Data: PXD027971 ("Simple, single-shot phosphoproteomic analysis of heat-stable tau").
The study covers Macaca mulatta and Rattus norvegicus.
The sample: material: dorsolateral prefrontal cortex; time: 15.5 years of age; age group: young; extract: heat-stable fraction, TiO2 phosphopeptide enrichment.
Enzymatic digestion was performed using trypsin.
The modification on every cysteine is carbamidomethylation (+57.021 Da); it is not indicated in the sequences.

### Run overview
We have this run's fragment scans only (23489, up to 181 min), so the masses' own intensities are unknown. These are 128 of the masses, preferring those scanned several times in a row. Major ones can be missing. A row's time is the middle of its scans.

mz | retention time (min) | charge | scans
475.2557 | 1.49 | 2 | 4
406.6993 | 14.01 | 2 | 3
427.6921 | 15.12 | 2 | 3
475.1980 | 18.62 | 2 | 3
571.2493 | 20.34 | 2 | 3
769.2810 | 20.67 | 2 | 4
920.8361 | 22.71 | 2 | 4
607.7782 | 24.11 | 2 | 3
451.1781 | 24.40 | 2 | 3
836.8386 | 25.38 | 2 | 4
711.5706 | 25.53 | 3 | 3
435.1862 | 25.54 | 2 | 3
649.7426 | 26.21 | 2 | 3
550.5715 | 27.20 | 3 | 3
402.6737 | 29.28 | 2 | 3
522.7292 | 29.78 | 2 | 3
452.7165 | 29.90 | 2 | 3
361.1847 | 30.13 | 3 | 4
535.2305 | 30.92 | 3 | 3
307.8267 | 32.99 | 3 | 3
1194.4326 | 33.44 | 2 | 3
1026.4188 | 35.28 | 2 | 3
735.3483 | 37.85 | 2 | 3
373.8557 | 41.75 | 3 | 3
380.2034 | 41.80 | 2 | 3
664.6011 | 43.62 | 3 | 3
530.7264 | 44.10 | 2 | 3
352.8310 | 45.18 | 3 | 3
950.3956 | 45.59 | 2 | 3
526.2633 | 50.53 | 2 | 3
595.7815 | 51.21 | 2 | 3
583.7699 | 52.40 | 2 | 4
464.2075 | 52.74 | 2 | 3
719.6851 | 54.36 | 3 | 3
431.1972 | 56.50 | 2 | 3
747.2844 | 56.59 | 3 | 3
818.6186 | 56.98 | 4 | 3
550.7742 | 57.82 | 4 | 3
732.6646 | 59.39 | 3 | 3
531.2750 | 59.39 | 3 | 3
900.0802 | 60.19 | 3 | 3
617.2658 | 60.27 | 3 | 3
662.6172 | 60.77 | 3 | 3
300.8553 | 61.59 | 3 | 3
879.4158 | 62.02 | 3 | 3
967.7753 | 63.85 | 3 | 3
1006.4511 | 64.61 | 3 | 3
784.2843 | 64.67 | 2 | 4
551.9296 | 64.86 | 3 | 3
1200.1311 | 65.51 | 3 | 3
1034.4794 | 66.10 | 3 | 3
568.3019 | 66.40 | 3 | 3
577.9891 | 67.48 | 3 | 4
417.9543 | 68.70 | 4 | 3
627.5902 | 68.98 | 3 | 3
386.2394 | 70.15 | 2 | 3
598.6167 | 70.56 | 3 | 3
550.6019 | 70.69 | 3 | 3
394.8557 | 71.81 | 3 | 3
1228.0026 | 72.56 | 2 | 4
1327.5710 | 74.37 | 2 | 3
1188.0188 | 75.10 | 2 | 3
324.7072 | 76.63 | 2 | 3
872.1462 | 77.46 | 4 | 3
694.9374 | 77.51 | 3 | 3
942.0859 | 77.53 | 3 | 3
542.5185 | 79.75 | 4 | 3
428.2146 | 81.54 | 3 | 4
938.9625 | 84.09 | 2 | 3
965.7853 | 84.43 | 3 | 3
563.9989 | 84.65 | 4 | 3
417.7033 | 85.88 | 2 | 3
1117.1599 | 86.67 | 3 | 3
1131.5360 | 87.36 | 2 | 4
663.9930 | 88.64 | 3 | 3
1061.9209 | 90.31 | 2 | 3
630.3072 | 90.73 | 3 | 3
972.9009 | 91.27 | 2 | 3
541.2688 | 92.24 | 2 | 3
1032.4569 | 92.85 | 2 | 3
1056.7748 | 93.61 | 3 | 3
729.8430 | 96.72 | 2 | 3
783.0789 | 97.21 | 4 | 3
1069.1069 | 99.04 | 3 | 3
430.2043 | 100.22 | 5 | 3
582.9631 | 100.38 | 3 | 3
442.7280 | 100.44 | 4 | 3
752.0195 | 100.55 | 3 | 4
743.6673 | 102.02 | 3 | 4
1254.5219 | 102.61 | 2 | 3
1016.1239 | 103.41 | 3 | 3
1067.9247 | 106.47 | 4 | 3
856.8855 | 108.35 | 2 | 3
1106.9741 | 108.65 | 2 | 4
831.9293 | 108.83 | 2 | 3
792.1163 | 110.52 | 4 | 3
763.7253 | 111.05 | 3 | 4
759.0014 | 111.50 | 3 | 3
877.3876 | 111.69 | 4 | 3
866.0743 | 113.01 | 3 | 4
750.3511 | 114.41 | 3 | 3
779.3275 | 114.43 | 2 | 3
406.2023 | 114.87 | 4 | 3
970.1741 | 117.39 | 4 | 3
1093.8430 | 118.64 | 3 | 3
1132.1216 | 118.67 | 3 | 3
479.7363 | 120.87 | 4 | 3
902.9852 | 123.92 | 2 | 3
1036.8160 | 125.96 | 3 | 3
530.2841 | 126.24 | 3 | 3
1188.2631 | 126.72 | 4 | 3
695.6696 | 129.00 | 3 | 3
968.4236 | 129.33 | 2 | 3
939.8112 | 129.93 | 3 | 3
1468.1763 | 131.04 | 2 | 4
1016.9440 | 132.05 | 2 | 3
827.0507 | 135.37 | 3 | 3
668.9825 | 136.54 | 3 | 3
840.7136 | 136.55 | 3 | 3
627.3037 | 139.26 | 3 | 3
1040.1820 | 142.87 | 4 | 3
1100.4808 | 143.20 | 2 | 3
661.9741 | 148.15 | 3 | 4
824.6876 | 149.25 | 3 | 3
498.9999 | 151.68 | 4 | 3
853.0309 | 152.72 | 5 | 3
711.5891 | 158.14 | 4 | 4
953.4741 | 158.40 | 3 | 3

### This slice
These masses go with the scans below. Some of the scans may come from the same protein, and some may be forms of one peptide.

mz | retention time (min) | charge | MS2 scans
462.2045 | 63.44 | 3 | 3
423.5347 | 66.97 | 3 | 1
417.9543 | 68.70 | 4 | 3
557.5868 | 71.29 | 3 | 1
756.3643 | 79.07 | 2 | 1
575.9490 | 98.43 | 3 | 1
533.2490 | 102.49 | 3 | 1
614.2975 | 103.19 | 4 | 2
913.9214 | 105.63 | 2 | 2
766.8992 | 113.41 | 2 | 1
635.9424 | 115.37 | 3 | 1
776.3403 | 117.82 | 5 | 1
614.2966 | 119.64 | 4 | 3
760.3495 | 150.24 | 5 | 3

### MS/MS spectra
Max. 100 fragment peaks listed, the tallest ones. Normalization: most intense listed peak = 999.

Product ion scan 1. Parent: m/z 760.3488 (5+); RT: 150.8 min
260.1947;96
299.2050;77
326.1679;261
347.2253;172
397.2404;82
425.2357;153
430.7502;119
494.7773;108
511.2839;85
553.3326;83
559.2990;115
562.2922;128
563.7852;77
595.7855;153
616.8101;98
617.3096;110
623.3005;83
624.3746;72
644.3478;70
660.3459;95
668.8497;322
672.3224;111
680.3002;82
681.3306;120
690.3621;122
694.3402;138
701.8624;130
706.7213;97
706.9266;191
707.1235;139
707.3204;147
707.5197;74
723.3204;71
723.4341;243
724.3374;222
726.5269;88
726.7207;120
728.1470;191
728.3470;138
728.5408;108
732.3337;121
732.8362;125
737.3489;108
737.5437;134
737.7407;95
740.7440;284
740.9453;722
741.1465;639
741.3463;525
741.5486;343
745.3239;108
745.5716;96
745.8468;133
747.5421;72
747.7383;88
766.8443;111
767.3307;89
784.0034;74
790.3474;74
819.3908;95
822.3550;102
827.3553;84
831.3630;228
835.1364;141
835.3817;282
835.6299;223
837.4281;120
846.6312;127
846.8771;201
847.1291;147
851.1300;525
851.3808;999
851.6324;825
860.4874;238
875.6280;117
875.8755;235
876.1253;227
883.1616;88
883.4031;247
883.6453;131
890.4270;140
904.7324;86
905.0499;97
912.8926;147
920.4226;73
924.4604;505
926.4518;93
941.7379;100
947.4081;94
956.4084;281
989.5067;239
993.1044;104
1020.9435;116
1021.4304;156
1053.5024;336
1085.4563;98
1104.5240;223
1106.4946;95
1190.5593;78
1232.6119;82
Ranked matches:
1. VAKPDLVHQEAVDKEESYES(+79.97)SGEHESLTM(+15.99)ESLK [60%]
2. VAKPDLVHQEAVDKEESYESS(+79.97)GEHESLTM(+15.99)ESLK [40%]
Fragment assignments for the leading candidate:
- y2+, 260.1947
- b3+, 299.2050
- internal-PDL, 326.1679
- y3+, 347.2253
- internal-PDLV, 425.2357
- b8++, 430.7502
- b9++, 494.7773
- b5+, 511.2839
- b10++, 559.2990
- internal-PDLVH, 562.2922
- y10-CH4SO++, 563.7852
- y10++, 595.7855
- y5+, 623.3005
- b12++, 644.3478
- y6-CH4SO+, 660.3459
- y12-NH3++, 680.3002
- b13++, 701.8624
- y6-NH3+, 707.3204
- y13-H2O++, 723.3204
- b7+, 723.4341
- y13++, 732.3337
- y13++ 13C, 732.8362
- prec-H3PO4^5, 740.7440
- prec-H3PO4^5 13C, 740.9453
- prec-H3PO4^5 13C2, 741.1465
- prec-H3PO4^5 13C3, 741.3463
- prec-CH4SO^5, 747.5421
- prec-CH4SO^5 13C, 747.7383
- y14-H3PO4++, 766.8443
- y15-H3PO4++, 831.3630
- y7+, 837.4281
- b8+, 860.4874
- y16-H3PO4++, 912.8926
- y8+, 924.4604
- y17-H3PO4++, 956.4084
- y9-CH4SO+, 989.5067
- y9+, 1053.5024
- y19-H3PO4++, 1085.4563
- y10+, 1190.5593

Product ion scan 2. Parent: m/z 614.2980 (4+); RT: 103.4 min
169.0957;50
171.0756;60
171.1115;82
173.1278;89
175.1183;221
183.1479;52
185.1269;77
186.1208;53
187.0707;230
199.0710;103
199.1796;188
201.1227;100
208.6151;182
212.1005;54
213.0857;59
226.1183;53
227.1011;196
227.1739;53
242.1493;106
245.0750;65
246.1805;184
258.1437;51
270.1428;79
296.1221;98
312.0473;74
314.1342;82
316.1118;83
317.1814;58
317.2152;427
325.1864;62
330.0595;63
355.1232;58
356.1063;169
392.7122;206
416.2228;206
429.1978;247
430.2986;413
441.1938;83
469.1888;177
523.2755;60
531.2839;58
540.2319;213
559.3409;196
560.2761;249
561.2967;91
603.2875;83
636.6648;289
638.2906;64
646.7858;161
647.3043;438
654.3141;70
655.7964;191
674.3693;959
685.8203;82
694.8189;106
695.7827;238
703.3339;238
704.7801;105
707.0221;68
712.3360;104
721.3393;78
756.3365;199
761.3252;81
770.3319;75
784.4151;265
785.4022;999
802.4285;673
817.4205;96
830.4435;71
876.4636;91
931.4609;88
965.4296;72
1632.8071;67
Ranked matches:
1. ADEGKKETS(+79.97)PESSLIQDEIAVK [65%]
2. ADEGKKET(+79.97)SPESSLIQDEIAVK [10%]
3. ADEGKKETSPES(+79.97)SLIQDEIAVK [10%]
Fragment assignments for the leading candidate:
- internal-AV, 171.1115
- internal-SL-CO, 173.1278
- internal-IA, 185.1269
- b2+, 187.0707
- internal-LI-CO, 199.1796
- internal-SL, 201.1227
- internal-PE, 227.1011
- internal-LI, 227.1739
- internal-IQ, 242.1493
- internal-DE, 245.0750
- y2+, 246.1805
- internal-KE, 258.1437
- internal-PES-H2O, 296.1221
- internal-PES, 314.1342
- b3+, 316.1118
- y3+, 317.2152
- b4-H2O+, 355.1232
- y7-H2O++, 392.7122
- internal-DEIA, 429.1978
- y4+, 430.2986
- y5+, 559.3409
- y6+, 674.3693
- b13-H2O++, 704.7801
- b14-H3PO4++, 721.3393
- b14-H2O++, 761.3252
- b14++, 770.3319
- y7-H2O+, 784.4151
- y7-NH3+, 785.4022
- y7+, 802.4285

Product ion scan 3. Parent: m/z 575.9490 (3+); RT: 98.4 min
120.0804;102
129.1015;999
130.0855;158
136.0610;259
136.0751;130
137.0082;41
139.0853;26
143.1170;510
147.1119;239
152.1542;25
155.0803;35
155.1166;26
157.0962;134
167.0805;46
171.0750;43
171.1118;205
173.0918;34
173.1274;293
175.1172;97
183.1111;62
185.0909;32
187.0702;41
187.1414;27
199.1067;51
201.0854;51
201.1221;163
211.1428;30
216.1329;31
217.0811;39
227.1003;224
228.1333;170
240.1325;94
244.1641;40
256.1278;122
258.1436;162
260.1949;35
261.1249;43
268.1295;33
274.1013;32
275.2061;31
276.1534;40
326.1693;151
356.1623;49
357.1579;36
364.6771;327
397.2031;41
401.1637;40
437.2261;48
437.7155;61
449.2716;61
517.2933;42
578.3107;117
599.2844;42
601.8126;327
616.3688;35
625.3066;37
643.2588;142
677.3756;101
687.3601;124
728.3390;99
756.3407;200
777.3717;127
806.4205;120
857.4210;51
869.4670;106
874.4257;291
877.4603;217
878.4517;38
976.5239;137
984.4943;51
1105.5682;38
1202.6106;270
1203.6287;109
Ranked matches:
1. GLSS(+79.97)VPEVAEVESSKK [60%]
2. GLS(+79.97)SVPEVAEVESSKK [35%]
Fragment assignments for the leading candidate:
- y1-H2O+, 129.1015
- y1-NH3+, 130.0855
- a2+, 143.1170
- y1+, 147.1119
- b2+, 171.1118
- y4-H2O++, 216.1329
- b3-H2O+, 240.1325
- b3+, 258.1436
- y2+, 275.2061
- internal-VPE, 326.1693
- internal-PEVA, 397.2031
- y4+, 449.2716
- y5+, 578.3107
- y11++, 601.8126
- y6+, 677.3756
- y7+, 806.4205
- y8+, 877.4603
- y9+, 976.5239
- y10+, 1105.5682
- y11+, 1202.6106

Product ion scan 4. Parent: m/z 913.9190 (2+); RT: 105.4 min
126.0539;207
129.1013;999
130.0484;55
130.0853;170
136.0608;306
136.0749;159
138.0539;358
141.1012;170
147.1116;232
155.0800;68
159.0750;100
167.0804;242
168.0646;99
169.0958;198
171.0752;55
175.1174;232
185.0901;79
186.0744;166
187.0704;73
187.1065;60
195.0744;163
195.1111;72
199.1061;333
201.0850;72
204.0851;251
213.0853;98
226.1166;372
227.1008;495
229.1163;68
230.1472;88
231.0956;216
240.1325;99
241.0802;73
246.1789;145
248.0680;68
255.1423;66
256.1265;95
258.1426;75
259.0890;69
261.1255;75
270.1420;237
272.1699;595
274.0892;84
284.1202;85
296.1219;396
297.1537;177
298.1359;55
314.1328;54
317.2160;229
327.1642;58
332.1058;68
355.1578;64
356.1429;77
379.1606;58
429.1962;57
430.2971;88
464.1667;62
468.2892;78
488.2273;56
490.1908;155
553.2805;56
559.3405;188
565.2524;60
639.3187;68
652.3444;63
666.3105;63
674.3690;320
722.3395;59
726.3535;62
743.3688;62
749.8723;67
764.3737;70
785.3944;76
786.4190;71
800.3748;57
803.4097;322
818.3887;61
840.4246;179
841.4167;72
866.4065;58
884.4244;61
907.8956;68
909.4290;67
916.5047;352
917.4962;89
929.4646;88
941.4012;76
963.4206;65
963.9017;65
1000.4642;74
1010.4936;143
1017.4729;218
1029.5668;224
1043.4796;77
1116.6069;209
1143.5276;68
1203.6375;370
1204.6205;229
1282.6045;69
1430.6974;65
Ranked matches:
1. ETSPES(+79.97)SLIQ(+0.98)DEIAVK [90%]
Fragment assignments:
- y1-H2O+, 129.1013
- y1-NH3+, 130.0853
- y1+, 147.1116
- b2-H2O+, 213.0853
- b2+, 231.0956
- y2+, 246.1789
- internal-SPE-H2O, 296.1219
- internal-SPE, 314.1328
- y3+, 317.2160
- internal-DEIA, 429.1962
- y4+, 430.2971
- y5+, 559.3405
- y6+, 674.3690
- y14-H3PO4++, 749.8723
- y7-H2O+, 785.3944
- y7+, 803.4097
- y9+, 1029.5668
- y10+, 1116.6069

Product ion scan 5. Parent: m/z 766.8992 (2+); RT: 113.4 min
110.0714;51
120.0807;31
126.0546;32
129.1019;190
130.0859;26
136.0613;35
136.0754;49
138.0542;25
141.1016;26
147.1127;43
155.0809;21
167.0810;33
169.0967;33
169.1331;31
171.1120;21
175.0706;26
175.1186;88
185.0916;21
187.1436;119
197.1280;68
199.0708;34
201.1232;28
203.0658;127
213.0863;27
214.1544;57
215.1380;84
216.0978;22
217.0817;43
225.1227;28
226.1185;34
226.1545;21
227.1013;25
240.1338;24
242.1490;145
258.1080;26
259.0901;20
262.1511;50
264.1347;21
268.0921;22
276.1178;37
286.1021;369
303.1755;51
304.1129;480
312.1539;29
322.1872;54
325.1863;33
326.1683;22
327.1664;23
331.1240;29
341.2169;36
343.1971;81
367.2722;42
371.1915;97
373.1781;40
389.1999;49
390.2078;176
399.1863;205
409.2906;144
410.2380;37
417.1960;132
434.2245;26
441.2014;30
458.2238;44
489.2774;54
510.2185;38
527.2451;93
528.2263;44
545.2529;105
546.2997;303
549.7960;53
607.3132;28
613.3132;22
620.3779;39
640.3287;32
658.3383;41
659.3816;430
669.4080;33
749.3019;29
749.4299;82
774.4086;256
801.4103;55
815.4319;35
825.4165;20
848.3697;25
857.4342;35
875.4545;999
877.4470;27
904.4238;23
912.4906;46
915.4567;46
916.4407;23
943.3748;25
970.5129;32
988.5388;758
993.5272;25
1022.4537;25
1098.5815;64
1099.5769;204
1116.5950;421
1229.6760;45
Ranked matches:
1. SDTLQITDLGVSGAR [99%]
Fragment assignments:
- internal-LG, 171.1120
- a2+, 175.0706
- y1+, 175.1186
- internal-TL-CO, 187.1436
- internal-TL-H2O, 197.1280
- internal-DT-H2O, 199.0708
- b2+, 203.0658
- internal-LQ-CO, 214.1544
- internal-TL, 215.1380
- internal-SGA, 216.0978
- internal-DT, 217.0817
- internal-LQ, 242.1490
- a3+, 276.1178
- b3-H2O+, 286.1021
- y3+, 303.1755
- b3+, 304.1129
- internal-TLQ-H2O, 325.1863
- internal-TLQ, 343.1971
- y4-NH3+, 373.1781
- a4+, 389.1999
- y4+, 390.2078
- b4-H2O+, 399.1863
- b4+, 417.1960
- internal-DTLQ, 458.2238
- y5+, 489.2774
- b5-H2O+, 527.2451
- b5-NH3+, 528.2263
- b5+, 545.2529
- y6+, 546.2997
- y11-H2O++, 549.7960
- b6-H2O+, 640.3287
- b6+, 658.3383
- y7+, 659.3816
- y8+, 774.4086
- y9+, 875.4545
- y10+, 988.5388
- y11-H2O+, 1098.5815
- y11-NH3+, 1099.5769
- y11+, 1116.5950
- y12+, 1229.6760

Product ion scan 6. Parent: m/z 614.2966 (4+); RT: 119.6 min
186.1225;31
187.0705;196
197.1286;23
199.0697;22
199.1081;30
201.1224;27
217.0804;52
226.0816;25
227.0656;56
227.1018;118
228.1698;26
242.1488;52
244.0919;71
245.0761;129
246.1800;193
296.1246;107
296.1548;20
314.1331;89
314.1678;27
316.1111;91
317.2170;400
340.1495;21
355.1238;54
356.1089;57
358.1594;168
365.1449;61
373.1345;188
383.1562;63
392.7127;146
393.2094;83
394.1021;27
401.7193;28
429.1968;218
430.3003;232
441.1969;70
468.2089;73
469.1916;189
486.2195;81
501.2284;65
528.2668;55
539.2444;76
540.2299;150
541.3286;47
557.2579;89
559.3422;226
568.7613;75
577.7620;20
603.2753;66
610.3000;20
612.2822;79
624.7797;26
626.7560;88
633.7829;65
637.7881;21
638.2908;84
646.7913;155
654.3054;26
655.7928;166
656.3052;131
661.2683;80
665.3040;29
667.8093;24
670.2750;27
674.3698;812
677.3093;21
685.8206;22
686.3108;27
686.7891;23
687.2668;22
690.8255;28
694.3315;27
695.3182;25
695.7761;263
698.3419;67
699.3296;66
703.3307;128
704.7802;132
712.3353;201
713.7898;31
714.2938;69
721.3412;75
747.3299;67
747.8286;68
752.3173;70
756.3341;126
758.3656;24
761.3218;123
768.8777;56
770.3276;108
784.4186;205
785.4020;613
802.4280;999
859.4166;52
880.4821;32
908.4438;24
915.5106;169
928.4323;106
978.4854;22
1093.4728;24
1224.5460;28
Against scan 4, the neutral mass is about 627.33 Da heavier. The peaks in common include that scan's y2+, y3+, y4+, y5+ and y6+.
Ranked matches:
1. ADEGKKETS(+79.97)PESSLIQDEIAVK [95%]
Fragment assignments:
- internal-GK, 186.1225
- b2+, 187.0705
- internal-ES-H2O, 199.0697
- internal-PE-CO, 199.1081
- internal-SL, 201.1224
- internal-ES, 217.0804
- internal-DE-H2O, 227.0656
- internal-PE, 227.1018
- y2-H2O+, 228.1698
- internal-IQ, 242.1488
- internal-QD, 244.0919
- internal-DE, 245.0761
- y2+, 246.1800
- internal-PES-H2O, 296.1246
- internal-PES, 314.1331
- internal-EIA, 314.1678
- b3+, 316.1111
- y3+, 317.2170
- internal-DEI-H2O, 340.1495
- b4-H2O+, 355.1238
- internal-DEI, 358.1594
- b4+, 373.1345
- y7-H2O++, 392.7127
- internal-S(+79.97)PE, 394.1021
- y7++, 401.7193
- internal-DEIA, 429.1968
- y4+, 430.3003
- internal-IQDE, 486.2195
- b5+, 501.2284
- y5-H2O+, 541.3286
- y5+, 559.3422
- b11-H3PO4++, 577.7620
- b11++, 626.7560
- b12-H2O++, 661.2683
- b12++, 670.2750
- y6+, 674.3698
- b13-H2O++, 704.7802
- b13++, 713.7898
- b14-H3PO4++, 721.3412
- b7+, 758.3656
- b14-H2O++, 761.3218
- b14++, 770.3276
- y7-H2O+, 784.4186
- y7-NH3+, 785.4020
- y7+, 802.4280
- b8+, 859.4166
- y8+, 915.5106
- b9-H3PO4+, 928.4323

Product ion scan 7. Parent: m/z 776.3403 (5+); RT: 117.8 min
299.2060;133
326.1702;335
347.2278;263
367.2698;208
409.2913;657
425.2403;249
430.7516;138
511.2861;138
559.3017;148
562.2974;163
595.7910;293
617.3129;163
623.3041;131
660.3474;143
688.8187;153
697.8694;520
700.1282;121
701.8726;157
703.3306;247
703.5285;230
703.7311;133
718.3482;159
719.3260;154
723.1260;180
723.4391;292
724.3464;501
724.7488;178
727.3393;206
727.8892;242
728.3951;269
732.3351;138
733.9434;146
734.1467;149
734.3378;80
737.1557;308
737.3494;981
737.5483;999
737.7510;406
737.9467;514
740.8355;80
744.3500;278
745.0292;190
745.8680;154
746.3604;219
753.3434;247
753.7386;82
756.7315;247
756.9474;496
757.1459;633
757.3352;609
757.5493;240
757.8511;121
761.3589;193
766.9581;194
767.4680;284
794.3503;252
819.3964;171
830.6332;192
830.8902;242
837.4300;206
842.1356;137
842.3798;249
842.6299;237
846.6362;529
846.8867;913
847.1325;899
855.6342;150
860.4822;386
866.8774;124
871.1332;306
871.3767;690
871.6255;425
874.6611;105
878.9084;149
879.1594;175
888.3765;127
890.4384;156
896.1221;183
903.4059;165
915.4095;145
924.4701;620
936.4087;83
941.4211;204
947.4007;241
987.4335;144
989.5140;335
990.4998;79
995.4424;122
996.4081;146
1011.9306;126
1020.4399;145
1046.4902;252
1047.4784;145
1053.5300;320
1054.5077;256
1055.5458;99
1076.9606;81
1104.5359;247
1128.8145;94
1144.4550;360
Ranked matches:
1. VAKPDLVHQEAVDKEES(+79.97)YES(+79.97)SGEHESLTM(+15.99)ESLK [35%]
2. VAKPDLVHQEAVDKEES(+79.97)Y(+79.97)ESSGEHESLTM(+15.99)ESLK [30%]
3. VAKPDLVHQEAVDKEESY(+79.97)ES(+79.97)SGEHESLTM(+15.99)ESLK [15%]
4. VAKPDLVHQEAVDKEES(+79.97)YESS(+79.97)GEHESLTM(+15.99)ESLK [5%]
Fragment assignments for the leading candidate:
- b3+, 299.2060
- y3+, 347.2278
- b8++, 430.7516
- b5+, 511.2861
- b10++, 559.3017
- y10++, 595.7910
- y5+, 623.3041
- y12++, 688.8187
- b13++, 701.8726
- b7+, 723.4391
- y6+, 724.3464
- y13++, 732.3351
- prec-H3PO4^5, 756.7315
- y7+, 837.4300
- b8+, 860.4822
- y8+, 924.4701
- y9-CH4SO+, 989.5140
- y17-H3PO4++, 996.4081

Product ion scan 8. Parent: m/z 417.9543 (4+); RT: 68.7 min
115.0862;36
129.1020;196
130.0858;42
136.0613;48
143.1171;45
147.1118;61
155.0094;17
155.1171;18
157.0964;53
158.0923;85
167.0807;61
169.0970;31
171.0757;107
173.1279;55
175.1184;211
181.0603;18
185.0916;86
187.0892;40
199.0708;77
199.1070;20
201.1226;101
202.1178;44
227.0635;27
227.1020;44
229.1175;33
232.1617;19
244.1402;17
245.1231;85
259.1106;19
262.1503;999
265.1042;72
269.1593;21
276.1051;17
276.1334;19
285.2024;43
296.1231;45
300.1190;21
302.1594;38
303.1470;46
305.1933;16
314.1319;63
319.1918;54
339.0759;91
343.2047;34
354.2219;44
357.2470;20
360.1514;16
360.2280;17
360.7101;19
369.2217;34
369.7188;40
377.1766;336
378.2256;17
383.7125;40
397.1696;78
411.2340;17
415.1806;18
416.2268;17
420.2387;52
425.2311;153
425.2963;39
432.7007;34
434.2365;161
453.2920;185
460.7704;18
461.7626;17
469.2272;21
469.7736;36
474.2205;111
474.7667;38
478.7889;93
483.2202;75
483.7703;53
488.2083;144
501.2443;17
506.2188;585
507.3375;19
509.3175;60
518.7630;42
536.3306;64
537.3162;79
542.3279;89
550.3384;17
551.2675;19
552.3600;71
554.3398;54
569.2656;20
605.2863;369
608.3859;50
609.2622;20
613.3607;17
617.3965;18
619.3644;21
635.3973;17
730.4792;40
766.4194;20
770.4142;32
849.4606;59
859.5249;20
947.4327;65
Ranked matches:
1. RKS(+79.97)VPSETVVEDSR [95%]
Fragment assignments:
- internal-PS-CO, 157.0964
- y1-NH3+, 158.0923
- internal-PS-H2O, 167.0807
- internal-TV-CO, 173.1279
- y1+, 175.1184
- internal-PS, 185.0916
- internal-TV, 201.1226
- internal-VE, 229.1175
- y2-H2O+, 244.1402
- y2-NH3+, 245.1231
- y2+, 262.1503
- b2+, 285.2024
- internal-PSE-H2O, 296.1231
- y5++, 303.1470
- internal-PSE, 314.1319
- b6-H3PO4++, 319.1918
- b3-H3PO4+, 354.2219
- y3-NH3+, 360.1514
- y3+, 377.1766
- b7-H3PO4++, 383.7125
- internal-PSET, 415.1806
- b7++, 432.7007
- b8-H3PO4++, 434.2365
- b4-H3PO4+, 453.2920
- b8-H2O++, 474.2205
- b8++, 483.2202
- b9-H3PO4++, 483.7703
- y4-H2O+, 488.2083
- y4+, 506.2188
- b5-H3PO4+, 550.3384
- b4+, 551.2675
- y5+, 605.2863
- b7-H3PO4+, 766.4194
- b8-H2O+, 947.4327

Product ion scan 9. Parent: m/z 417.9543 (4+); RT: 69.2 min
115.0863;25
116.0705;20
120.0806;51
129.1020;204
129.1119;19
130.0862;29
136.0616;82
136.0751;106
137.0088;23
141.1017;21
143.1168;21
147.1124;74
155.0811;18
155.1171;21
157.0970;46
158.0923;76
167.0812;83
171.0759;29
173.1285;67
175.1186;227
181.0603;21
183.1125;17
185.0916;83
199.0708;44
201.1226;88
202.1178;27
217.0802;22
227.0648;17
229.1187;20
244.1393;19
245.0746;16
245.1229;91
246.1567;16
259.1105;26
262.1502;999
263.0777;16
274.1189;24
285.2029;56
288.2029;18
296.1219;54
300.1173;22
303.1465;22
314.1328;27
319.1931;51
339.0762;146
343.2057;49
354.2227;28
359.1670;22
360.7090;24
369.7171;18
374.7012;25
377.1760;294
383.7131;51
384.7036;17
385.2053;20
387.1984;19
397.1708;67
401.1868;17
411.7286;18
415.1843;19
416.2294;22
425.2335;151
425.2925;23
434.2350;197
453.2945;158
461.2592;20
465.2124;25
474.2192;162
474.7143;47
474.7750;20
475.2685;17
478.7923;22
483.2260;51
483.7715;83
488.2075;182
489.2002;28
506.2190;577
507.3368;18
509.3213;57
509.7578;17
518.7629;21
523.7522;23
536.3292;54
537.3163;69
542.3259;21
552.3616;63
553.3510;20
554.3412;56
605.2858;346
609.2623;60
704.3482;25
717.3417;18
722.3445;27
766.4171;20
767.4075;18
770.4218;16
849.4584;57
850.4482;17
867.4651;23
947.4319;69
Same precursor as scan 8. The peaks in common include scan 8's b2+, b8++, y1+, y2+, y3+, y4+, y5+ and y5++.
Ranked matches:
1. RKS(+79.97)VPSETVVEDSR [90%]
2. RKSVPS(+79.97)ETVVEDSR [10%]
Fragment assignments for the leading candidate:
- a1+, 129.1119
- internal-PS-CO, 157.0970
- y1-NH3+, 158.0923
- internal-PS-H2O, 167.0812
- internal-TV-CO, 173.1285
- y1+, 175.1186
- internal-TV-H2O, 183.1125
- internal-PS, 185.0916
- internal-SE-H2O, 199.0708
- internal-TV, 201.1226
- internal-SE, 217.0802
- internal-ED-H2O, 227.0648
- internal-VE, 229.1187
- y2-H2O+, 244.1393
- internal-ED, 245.0746
- y2-NH3+, 245.1229
- y2+, 262.1502
- b2+, 285.2029
- internal-PSE-H2O, 296.1219
- y5++, 303.1465
- internal-PSE, 314.1328
- b6-H3PO4++, 319.1931
- b3-H3PO4+, 354.2227
- y3-H2O+, 359.1670
- y3+, 377.1760
- b7-H3PO4++, 383.7131
- internal-PSET, 415.1843
- b8-H3PO4++, 434.2350
- b4-H3PO4+, 453.2945
- b8-H2O++, 474.2192
- b8-NH3++, 474.7143
- b8++, 483.2260
- b9-H3PO4++, 483.7715
- y4-H2O+, 488.2075
- y4-NH3+, 489.2002
- y4+, 506.2190
- b9-H2O++, 523.7522
- y5+, 605.2858
- y6+, 704.3482
- b6-H2O+, 717.3417
- b7-H3PO4+, 766.4171
- b8-H3PO4+, 867.4651
- b8-H2O+, 947.4319

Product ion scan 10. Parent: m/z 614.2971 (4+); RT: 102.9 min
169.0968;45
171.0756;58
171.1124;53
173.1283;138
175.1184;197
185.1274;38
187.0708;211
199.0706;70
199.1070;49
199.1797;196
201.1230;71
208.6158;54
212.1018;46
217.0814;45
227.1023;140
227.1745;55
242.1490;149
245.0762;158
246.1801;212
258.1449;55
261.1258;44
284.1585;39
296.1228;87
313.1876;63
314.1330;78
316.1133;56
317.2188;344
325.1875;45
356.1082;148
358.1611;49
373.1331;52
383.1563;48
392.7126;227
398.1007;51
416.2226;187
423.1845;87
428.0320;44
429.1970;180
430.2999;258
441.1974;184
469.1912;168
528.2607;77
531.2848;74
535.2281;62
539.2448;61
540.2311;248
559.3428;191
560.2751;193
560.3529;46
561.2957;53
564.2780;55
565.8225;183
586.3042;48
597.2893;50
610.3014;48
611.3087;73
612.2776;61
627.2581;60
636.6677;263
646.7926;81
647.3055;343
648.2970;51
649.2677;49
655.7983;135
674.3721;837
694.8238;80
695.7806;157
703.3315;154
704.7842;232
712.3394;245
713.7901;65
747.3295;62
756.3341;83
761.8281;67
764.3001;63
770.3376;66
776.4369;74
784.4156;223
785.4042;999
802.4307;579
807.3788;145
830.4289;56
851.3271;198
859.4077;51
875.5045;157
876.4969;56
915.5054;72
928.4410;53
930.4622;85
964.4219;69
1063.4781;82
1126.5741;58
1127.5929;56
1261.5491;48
Same precursor as scan 6, but 17 min earlier. Recurring here: that scan's b14++, y2+, y3+, y4+, y5+, y6+, y7+ and y8+.
Ranked matches:
1. ADEGKKETS(+79.97)PESSLIQDEIAVK [80%]
2. ADEGKKETSPES(+79.97)SLIQDEIAVK [10%]
3. ADEGKKETSPESS(+79.97)LIQDEIAVK [5%]
Fragment assignments for the leading candidate:
- internal-AV, 171.1124
- internal-SL-CO, 173.1283
- internal-IA, 185.1274
- b2+, 187.0708
- internal-ES-H2O, 199.0706
- internal-PE-CO, 199.1070
- internal-LI-CO, 199.1797
- internal-SL, 201.1230
- internal-ES, 217.0814
- internal-PE, 227.1023
- internal-LI, 227.1745
- internal-IQ, 242.1490
- internal-DE, 245.0762
- y2+, 246.1801
- internal-KE, 258.1449
- internal-PES-H2O, 296.1228
- internal-PES, 314.1330
- b3+, 316.1133
- y3+, 317.2188
- internal-DEI, 358.1611
- b4+, 373.1331
- y7-H2O++, 392.7126
- internal-DEIA, 429.1970
- y4+, 430.2999
- y5+, 559.3428
- b6-H2O+, 611.3087
- y6+, 674.3721
- b13-H2O++, 704.7842
- b13++, 713.7901
- b14-NH3++, 761.8281
- b14++, 770.3376
- y7-H2O+, 784.4156
- y7-NH3+, 785.4042
- y7+, 802.4307
- b8+, 859.4077
- y8+, 915.5054
- b9-H3PO4+, 928.4410

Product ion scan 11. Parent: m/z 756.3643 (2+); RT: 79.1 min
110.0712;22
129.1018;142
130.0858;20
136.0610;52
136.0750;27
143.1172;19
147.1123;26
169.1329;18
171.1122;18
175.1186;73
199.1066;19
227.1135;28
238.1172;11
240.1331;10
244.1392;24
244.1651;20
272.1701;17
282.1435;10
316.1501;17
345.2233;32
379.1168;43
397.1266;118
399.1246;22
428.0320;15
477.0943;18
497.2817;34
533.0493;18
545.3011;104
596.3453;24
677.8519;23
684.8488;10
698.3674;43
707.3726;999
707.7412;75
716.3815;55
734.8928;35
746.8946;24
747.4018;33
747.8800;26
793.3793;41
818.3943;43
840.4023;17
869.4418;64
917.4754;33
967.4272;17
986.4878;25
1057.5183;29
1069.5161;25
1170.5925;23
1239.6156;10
Ranked matches:
1. SRLAS(+79.97)VSADAEVAR [99%]
Fragment assignments:
- internal-VA-CO, 143.1172
- internal-VA, 171.1122
- y1+, 175.1186
- b2-NH3+, 227.1135
- b2+, 244.1392
- y3+, 345.2233
- b5-H3PO4+, 497.2817
- y5+, 545.3011
- b6-H3PO4+, 596.3453
- prec-H3PO4++, 707.3726
- y8+, 818.3943
- b9-H3PO4+, 869.4418
- y9+, 917.4754
- b9+, 967.4272
- y10-H3PO4+, 986.4878
- y11-H3PO4+, 1057.5183
- b11-H3PO4+, 1069.5161
- y12-H3PO4+, 1170.5925
- b13-H3PO4+, 1239.6156

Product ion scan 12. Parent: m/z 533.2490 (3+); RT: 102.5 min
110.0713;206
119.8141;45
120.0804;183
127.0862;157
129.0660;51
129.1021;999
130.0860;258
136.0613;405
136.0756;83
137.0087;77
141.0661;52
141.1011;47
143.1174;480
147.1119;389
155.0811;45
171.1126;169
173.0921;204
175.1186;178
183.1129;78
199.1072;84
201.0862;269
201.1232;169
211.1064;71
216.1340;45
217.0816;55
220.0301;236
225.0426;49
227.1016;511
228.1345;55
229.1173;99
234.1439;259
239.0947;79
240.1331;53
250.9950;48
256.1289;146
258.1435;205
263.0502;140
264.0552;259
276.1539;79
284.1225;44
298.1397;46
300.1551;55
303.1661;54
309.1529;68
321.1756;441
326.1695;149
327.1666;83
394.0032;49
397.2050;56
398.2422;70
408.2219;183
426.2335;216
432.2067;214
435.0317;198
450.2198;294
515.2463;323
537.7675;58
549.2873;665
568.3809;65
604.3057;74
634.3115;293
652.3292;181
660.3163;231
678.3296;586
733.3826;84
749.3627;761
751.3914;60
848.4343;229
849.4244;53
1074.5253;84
Ranked matches:
1. GLSS(+79.97)VPEVAEVESSK [80%]
2. GLS(+79.97)SVPEVAEVESSK [15%]
Fragment assignments for the leading candidate:
- y1-H2O+, 129.1021
- y1-NH3+, 130.0860
- a2+, 143.1174
- y1+, 147.1119
- b2+, 171.1126
- internal-AE-CO, 173.0921
- internal-LS-H2O, 183.1129
- internal-PE-CO, 199.1072
- internal-AE, 201.0862
- internal-LS, 201.1232
- internal-EV-H2O, 211.1064
- y2-H2O+, 216.1340
- internal-ES, 217.0816
- internal-PE, 227.1016
- internal-EV, 229.1173
- y2+, 234.1439
- b3-H2O+, 240.1331
- b3+, 258.1435
- internal-EVA, 300.1551
- y3-H2O+, 303.1661
- y3+, 321.1756
- internal-VPE, 326.1695
- b4-H3PO4+, 327.1666
- internal-PEVA, 397.2050
- b5-H3PO4+, 426.2335
- y4-H2O+, 432.2067
- y4+, 450.2198
- y10++, 537.7675
- y5+, 549.2873
- b7-H3PO4+, 652.3292
- y6-H2O+, 660.3163
- y6+, 678.3296
- y7+, 749.3627
- b8-H3PO4+, 751.3914
- y8+, 848.4343
- y10+, 1074.5253

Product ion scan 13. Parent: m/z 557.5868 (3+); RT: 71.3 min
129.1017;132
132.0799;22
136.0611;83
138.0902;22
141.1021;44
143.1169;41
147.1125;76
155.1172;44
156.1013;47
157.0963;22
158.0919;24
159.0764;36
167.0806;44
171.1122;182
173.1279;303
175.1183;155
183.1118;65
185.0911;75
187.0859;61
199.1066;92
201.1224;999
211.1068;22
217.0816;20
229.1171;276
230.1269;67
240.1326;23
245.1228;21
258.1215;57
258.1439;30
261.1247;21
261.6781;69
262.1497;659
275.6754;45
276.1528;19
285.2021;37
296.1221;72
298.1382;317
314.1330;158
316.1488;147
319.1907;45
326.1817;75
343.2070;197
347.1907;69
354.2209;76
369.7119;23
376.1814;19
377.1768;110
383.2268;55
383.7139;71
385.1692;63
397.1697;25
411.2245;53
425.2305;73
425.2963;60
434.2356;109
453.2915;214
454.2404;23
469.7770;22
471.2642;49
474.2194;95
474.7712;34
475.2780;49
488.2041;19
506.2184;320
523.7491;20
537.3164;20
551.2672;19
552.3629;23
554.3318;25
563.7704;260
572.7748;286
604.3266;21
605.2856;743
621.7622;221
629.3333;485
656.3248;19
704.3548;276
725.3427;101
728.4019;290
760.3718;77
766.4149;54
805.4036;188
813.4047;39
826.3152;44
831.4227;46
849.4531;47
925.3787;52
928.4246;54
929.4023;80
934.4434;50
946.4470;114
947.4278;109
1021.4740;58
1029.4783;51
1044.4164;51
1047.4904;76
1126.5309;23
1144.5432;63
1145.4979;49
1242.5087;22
Ranked matches:
1. DLSIPTDAS(+79.97)SEKAEK [55%]
2. DLSIPTDASS(+79.97)EKAEK [45%]
Fragment assignments for the leading candidate:
- y1-H2O+, 129.1017
- y1+, 147.1125
- a2+, 201.1224
- b2-H2O+, 211.1068
- b2+, 229.1171
- y2-H2O+, 258.1439
- y2+, 276.1528
- internal-PTD-H2O, 296.1221
- b3-H2O+, 298.1382
- internal-PTD, 314.1330
- b3+, 316.1488
- y3+, 347.1907
- internal-PTDA, 385.1692
- b4-H2O+, 411.2245
- y4+, 475.2780
- y11-H3PO4++, 572.7748
- y5+, 604.3266
- y11++, 621.7622
- y7-H3PO4+, 760.3718
- b8+, 813.4047
- y8-H3PO4+, 831.4227
- y8+, 929.4023
- y9-H3PO4+, 946.4470
- y9+, 1044.4164
- y10-H3PO4+, 1047.4904
- y11-H3PO4+, 1144.5432
- y11+, 1242.5087

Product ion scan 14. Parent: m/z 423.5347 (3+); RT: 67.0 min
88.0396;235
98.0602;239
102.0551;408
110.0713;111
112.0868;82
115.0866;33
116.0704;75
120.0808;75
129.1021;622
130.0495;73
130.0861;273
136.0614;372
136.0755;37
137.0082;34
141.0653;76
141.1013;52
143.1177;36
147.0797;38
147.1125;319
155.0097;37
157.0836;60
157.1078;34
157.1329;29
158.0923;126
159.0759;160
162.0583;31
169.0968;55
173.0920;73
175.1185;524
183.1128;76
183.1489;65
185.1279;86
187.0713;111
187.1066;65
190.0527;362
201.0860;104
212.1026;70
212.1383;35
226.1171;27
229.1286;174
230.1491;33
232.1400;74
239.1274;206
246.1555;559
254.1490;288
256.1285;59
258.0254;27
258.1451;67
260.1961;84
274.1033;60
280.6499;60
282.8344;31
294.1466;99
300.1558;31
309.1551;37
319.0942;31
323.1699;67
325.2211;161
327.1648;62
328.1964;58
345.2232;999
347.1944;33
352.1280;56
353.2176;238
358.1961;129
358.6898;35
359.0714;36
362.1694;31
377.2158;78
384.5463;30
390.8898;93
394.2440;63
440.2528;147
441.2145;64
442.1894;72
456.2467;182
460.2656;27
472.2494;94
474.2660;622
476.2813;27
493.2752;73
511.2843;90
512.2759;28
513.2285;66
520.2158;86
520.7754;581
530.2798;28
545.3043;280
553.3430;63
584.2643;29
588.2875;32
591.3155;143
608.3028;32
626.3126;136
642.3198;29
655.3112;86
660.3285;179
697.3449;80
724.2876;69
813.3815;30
Compared with scan 11, this peptide measures about 243.13 Da lighter. Recurring here: scan 11's y1+, y3+ and y5+. Shifted by that mass: that scan's b9+ to 724.2876 (b7+ here).
Ranked matches:
1. LAS(+79.97)VSADAEVAR [95%]
Fragment assignments:
- immonium D, 88.0396
- immonium E, 102.0551
- immonium R-NH3, 112.0868
- y1-H2O+, 157.1078
- a2+, 157.1329
- y1-NH3+, 158.0923
- y1+, 175.1185
- b2+, 185.1279
- y2-NH3+, 229.1286
- y2+, 246.1555
- b3-H3PO4+, 254.1490
- internal-VSA, 258.1451
- internal-SAD, 274.1033
- internal-AEV, 300.1558
- y3-NH3+, 328.1964
- y3+, 345.2232
- b3+, 352.1280
- b4-H3PO4+, 353.2176
- b5-H3PO4+, 440.2528
- y4+, 474.2660
- b6-H3PO4+, 511.2843
- b5-H2O+, 520.2158
- y5+, 545.3043
- b7-H3PO4+, 626.3126
- y6-H2O+, 642.3198
- y6+, 660.3285
- b8-H3PO4+, 697.3449
- b7+, 724.2876

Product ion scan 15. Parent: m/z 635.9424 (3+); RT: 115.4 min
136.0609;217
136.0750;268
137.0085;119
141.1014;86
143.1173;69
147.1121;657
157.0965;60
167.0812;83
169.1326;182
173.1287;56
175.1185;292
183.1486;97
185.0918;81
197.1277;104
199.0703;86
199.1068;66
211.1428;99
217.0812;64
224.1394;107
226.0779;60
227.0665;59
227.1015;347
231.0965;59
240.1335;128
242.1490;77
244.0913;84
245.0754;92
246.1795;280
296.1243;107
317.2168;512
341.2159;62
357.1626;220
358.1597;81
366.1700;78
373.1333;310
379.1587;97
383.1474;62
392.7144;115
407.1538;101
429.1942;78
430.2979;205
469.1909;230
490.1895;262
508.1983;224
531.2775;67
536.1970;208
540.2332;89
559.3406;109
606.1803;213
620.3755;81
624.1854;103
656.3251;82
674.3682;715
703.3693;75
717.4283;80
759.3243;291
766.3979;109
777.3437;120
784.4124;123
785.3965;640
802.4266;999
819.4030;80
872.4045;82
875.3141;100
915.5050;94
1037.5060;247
Against scan 4, the neutral mass is about 78.98 Da heavier. Recurring here: that scan's b2+, y1+, y2+, y3+, y4+, y5+ and y6+.
Ranked matches:
1. ETS(+79.97)PESS(+79.97)LIQDEIAVK [55%]
2. ETS(+79.97)PES(+79.97)SLIQDEIAVK [40%]
Fragment assignments for the leading candidate:
- y1+, 147.1121
- internal-ES-H2O, 199.0703
- internal-PE-CO, 199.1068
- internal-ES, 217.0812
- internal-DE-H2O, 227.0665
- internal-PE, 227.1015
- b2+, 231.0965
- internal-IQ, 242.1490
- internal-QD, 244.0913
- internal-DE, 245.0754
- y2+, 246.1795
- y3+, 317.2168
- internal-DEI, 358.1597
- internal-QDE, 373.1333
- y7-H2O++, 392.7144
- internal-DEIA, 429.1942
- y4+, 430.2979
- y5+, 559.3406
- b5-H2O+, 606.1803
- b5+, 624.1854
- y6+, 674.3682
- y7-H2O+, 784.4124
- y7-NH3+, 785.3965
- y7+, 802.4266
- y8+, 915.5050

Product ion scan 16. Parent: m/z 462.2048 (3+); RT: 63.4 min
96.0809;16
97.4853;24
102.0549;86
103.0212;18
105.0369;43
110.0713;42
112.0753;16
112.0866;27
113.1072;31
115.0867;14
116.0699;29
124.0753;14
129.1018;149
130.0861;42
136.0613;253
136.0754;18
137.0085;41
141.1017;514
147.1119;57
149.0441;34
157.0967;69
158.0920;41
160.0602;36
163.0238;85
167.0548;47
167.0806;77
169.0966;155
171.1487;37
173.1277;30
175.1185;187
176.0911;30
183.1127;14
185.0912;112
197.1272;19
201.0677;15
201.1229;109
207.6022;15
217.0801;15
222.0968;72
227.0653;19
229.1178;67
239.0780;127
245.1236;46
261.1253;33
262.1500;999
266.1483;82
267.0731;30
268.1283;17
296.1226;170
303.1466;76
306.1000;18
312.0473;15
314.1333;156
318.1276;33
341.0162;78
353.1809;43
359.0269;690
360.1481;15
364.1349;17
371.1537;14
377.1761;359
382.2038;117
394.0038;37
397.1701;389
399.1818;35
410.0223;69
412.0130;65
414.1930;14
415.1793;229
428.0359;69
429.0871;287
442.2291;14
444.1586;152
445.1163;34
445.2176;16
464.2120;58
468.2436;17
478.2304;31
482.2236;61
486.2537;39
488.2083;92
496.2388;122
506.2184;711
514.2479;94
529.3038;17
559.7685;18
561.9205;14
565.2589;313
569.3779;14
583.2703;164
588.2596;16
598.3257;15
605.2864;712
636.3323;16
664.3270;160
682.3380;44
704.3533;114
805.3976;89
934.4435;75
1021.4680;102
Against scan 8, the neutral mass is about 284.20 Da lighter. Recurring here: scan 8's y1+, y2+, y3+, y4+, y5+ and y5++. Moved by the same mass: scan 8's b4+ to 267.0731 (b2+ here).
Ranked matches:
1. S(+79.97)VPSETVVEDSR [99%]
Fragment assignments:
- immonium E, 102.0549
- immonium R-NH3, 112.0866
- internal-PS-CO, 157.0967
- y1-NH3+, 158.0920
- internal-PS-H2O, 167.0806
- b2-H3PO4+, 169.0966
- internal-TV-CO, 173.1277
- y1+, 175.1185
- internal-TV-H2O, 183.1127
- internal-PS, 185.0912
- internal-VP, 197.1272
- internal-TV, 201.1229
- internal-SE, 217.0801
- internal-VE, 229.1178
- a2+, 239.0780
- y2-NH3+, 245.1236
- y2+, 262.1500
- b3-H3PO4+, 266.1483
- b2+, 267.0731
- internal-PSE-H2O, 296.1226
- y5++, 303.1466
- internal-PSE, 314.1333
- internal-SET, 318.1276
- b4-H3PO4+, 353.1809
- y3-NH3+, 360.1481
- y3+, 377.1761
- internal-PSET, 415.1793
- b5-H3PO4+, 482.2236
- y4-H2O+, 488.2083
- y4+, 506.2184
- internal-PSETV, 514.2479
- y10++, 559.7685
- b6-H3PO4+, 583.2703
- y5-NH3+, 588.2596
- y5+, 605.2864
- b7-H3PO4+, 682.3380
- y6+, 704.3533
- y7+, 805.3976
- y8+, 934.4435
- y9+, 1021.4680

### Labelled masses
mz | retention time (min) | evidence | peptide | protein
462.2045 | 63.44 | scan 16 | S(+79.97)VPSETVVEDSR | Microtubule-associated protein (G7N8T0)
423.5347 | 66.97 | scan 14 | LAS(+79.97)VSADAEVAR | Microtubule-associated protein (G7N8T0)
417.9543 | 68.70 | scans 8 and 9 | RKS(+79.97)VPSETVVEDSR | Microtubule-associated protein (G7N8T0)
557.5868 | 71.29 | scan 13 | DLSIPTDAS(+79.97)SEKAEK (site uncertain) | Microtubule-associated protein (G7N8T0)
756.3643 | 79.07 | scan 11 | SRLAS(+79.97)VSADAEVAR | Microtubule-associated protein (G7N8T0)
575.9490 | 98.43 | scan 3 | GLSS(+79.97)VPEVAEVESSKK (site uncertain) | Microtubule-associated protein (G7N8T0)
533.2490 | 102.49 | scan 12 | GLSS(+79.97)VPEVAEVESSK (site uncertain) | Microtubule-associated protein (G7N8T0)
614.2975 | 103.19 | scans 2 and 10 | ADEGKKETS(+79.97)PESSLIQDEIAVK (site uncertain) | Microtubule-associated protein (G7N8T0)
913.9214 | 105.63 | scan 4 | ETSPES(+79.97)SLIQ(+0.98)DEIAVK | Microtubule-associated protein (G7N8T0)
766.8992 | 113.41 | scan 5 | SDTLQITDLGVSGAR | Microtubule-associated protein (G7N8T0)
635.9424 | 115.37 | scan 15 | ETS(+79.97)PESS(+79.97)LIQDEIAVK (site uncertain) | Microtubule-associated protein (G7N8T0)
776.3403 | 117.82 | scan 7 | VAKPDLVHQEAVDKEES(+79.97)YES(+79.97)SGEHESLTM(+15.99)ESLK (site uncertain) | Microtubule-associated protein (G7N8T0)
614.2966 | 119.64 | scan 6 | ADEGKKETS(+79.97)PESSLIQDEIAVK | Microtubule-associated protein (G7N8T0)
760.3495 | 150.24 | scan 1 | VAKPDLVHQEAVDKEESYES(+79.97)SGEHESLTM(+15.99)ESLK (site uncertain) | Microtubule-associated protein (G7N8T0)

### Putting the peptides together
- Scans 1, 2, 3, 4, 5, 6, 7, 8, 9, 10, 11, 12, 13, 14, 15 and 16: 11 peptides of Microtubule-associated protein (EGK_04746, G7N8T0). These scans cover residues 817-844, 1003-1033, 1114-1168 and 1252-1266 of its 1827 residues.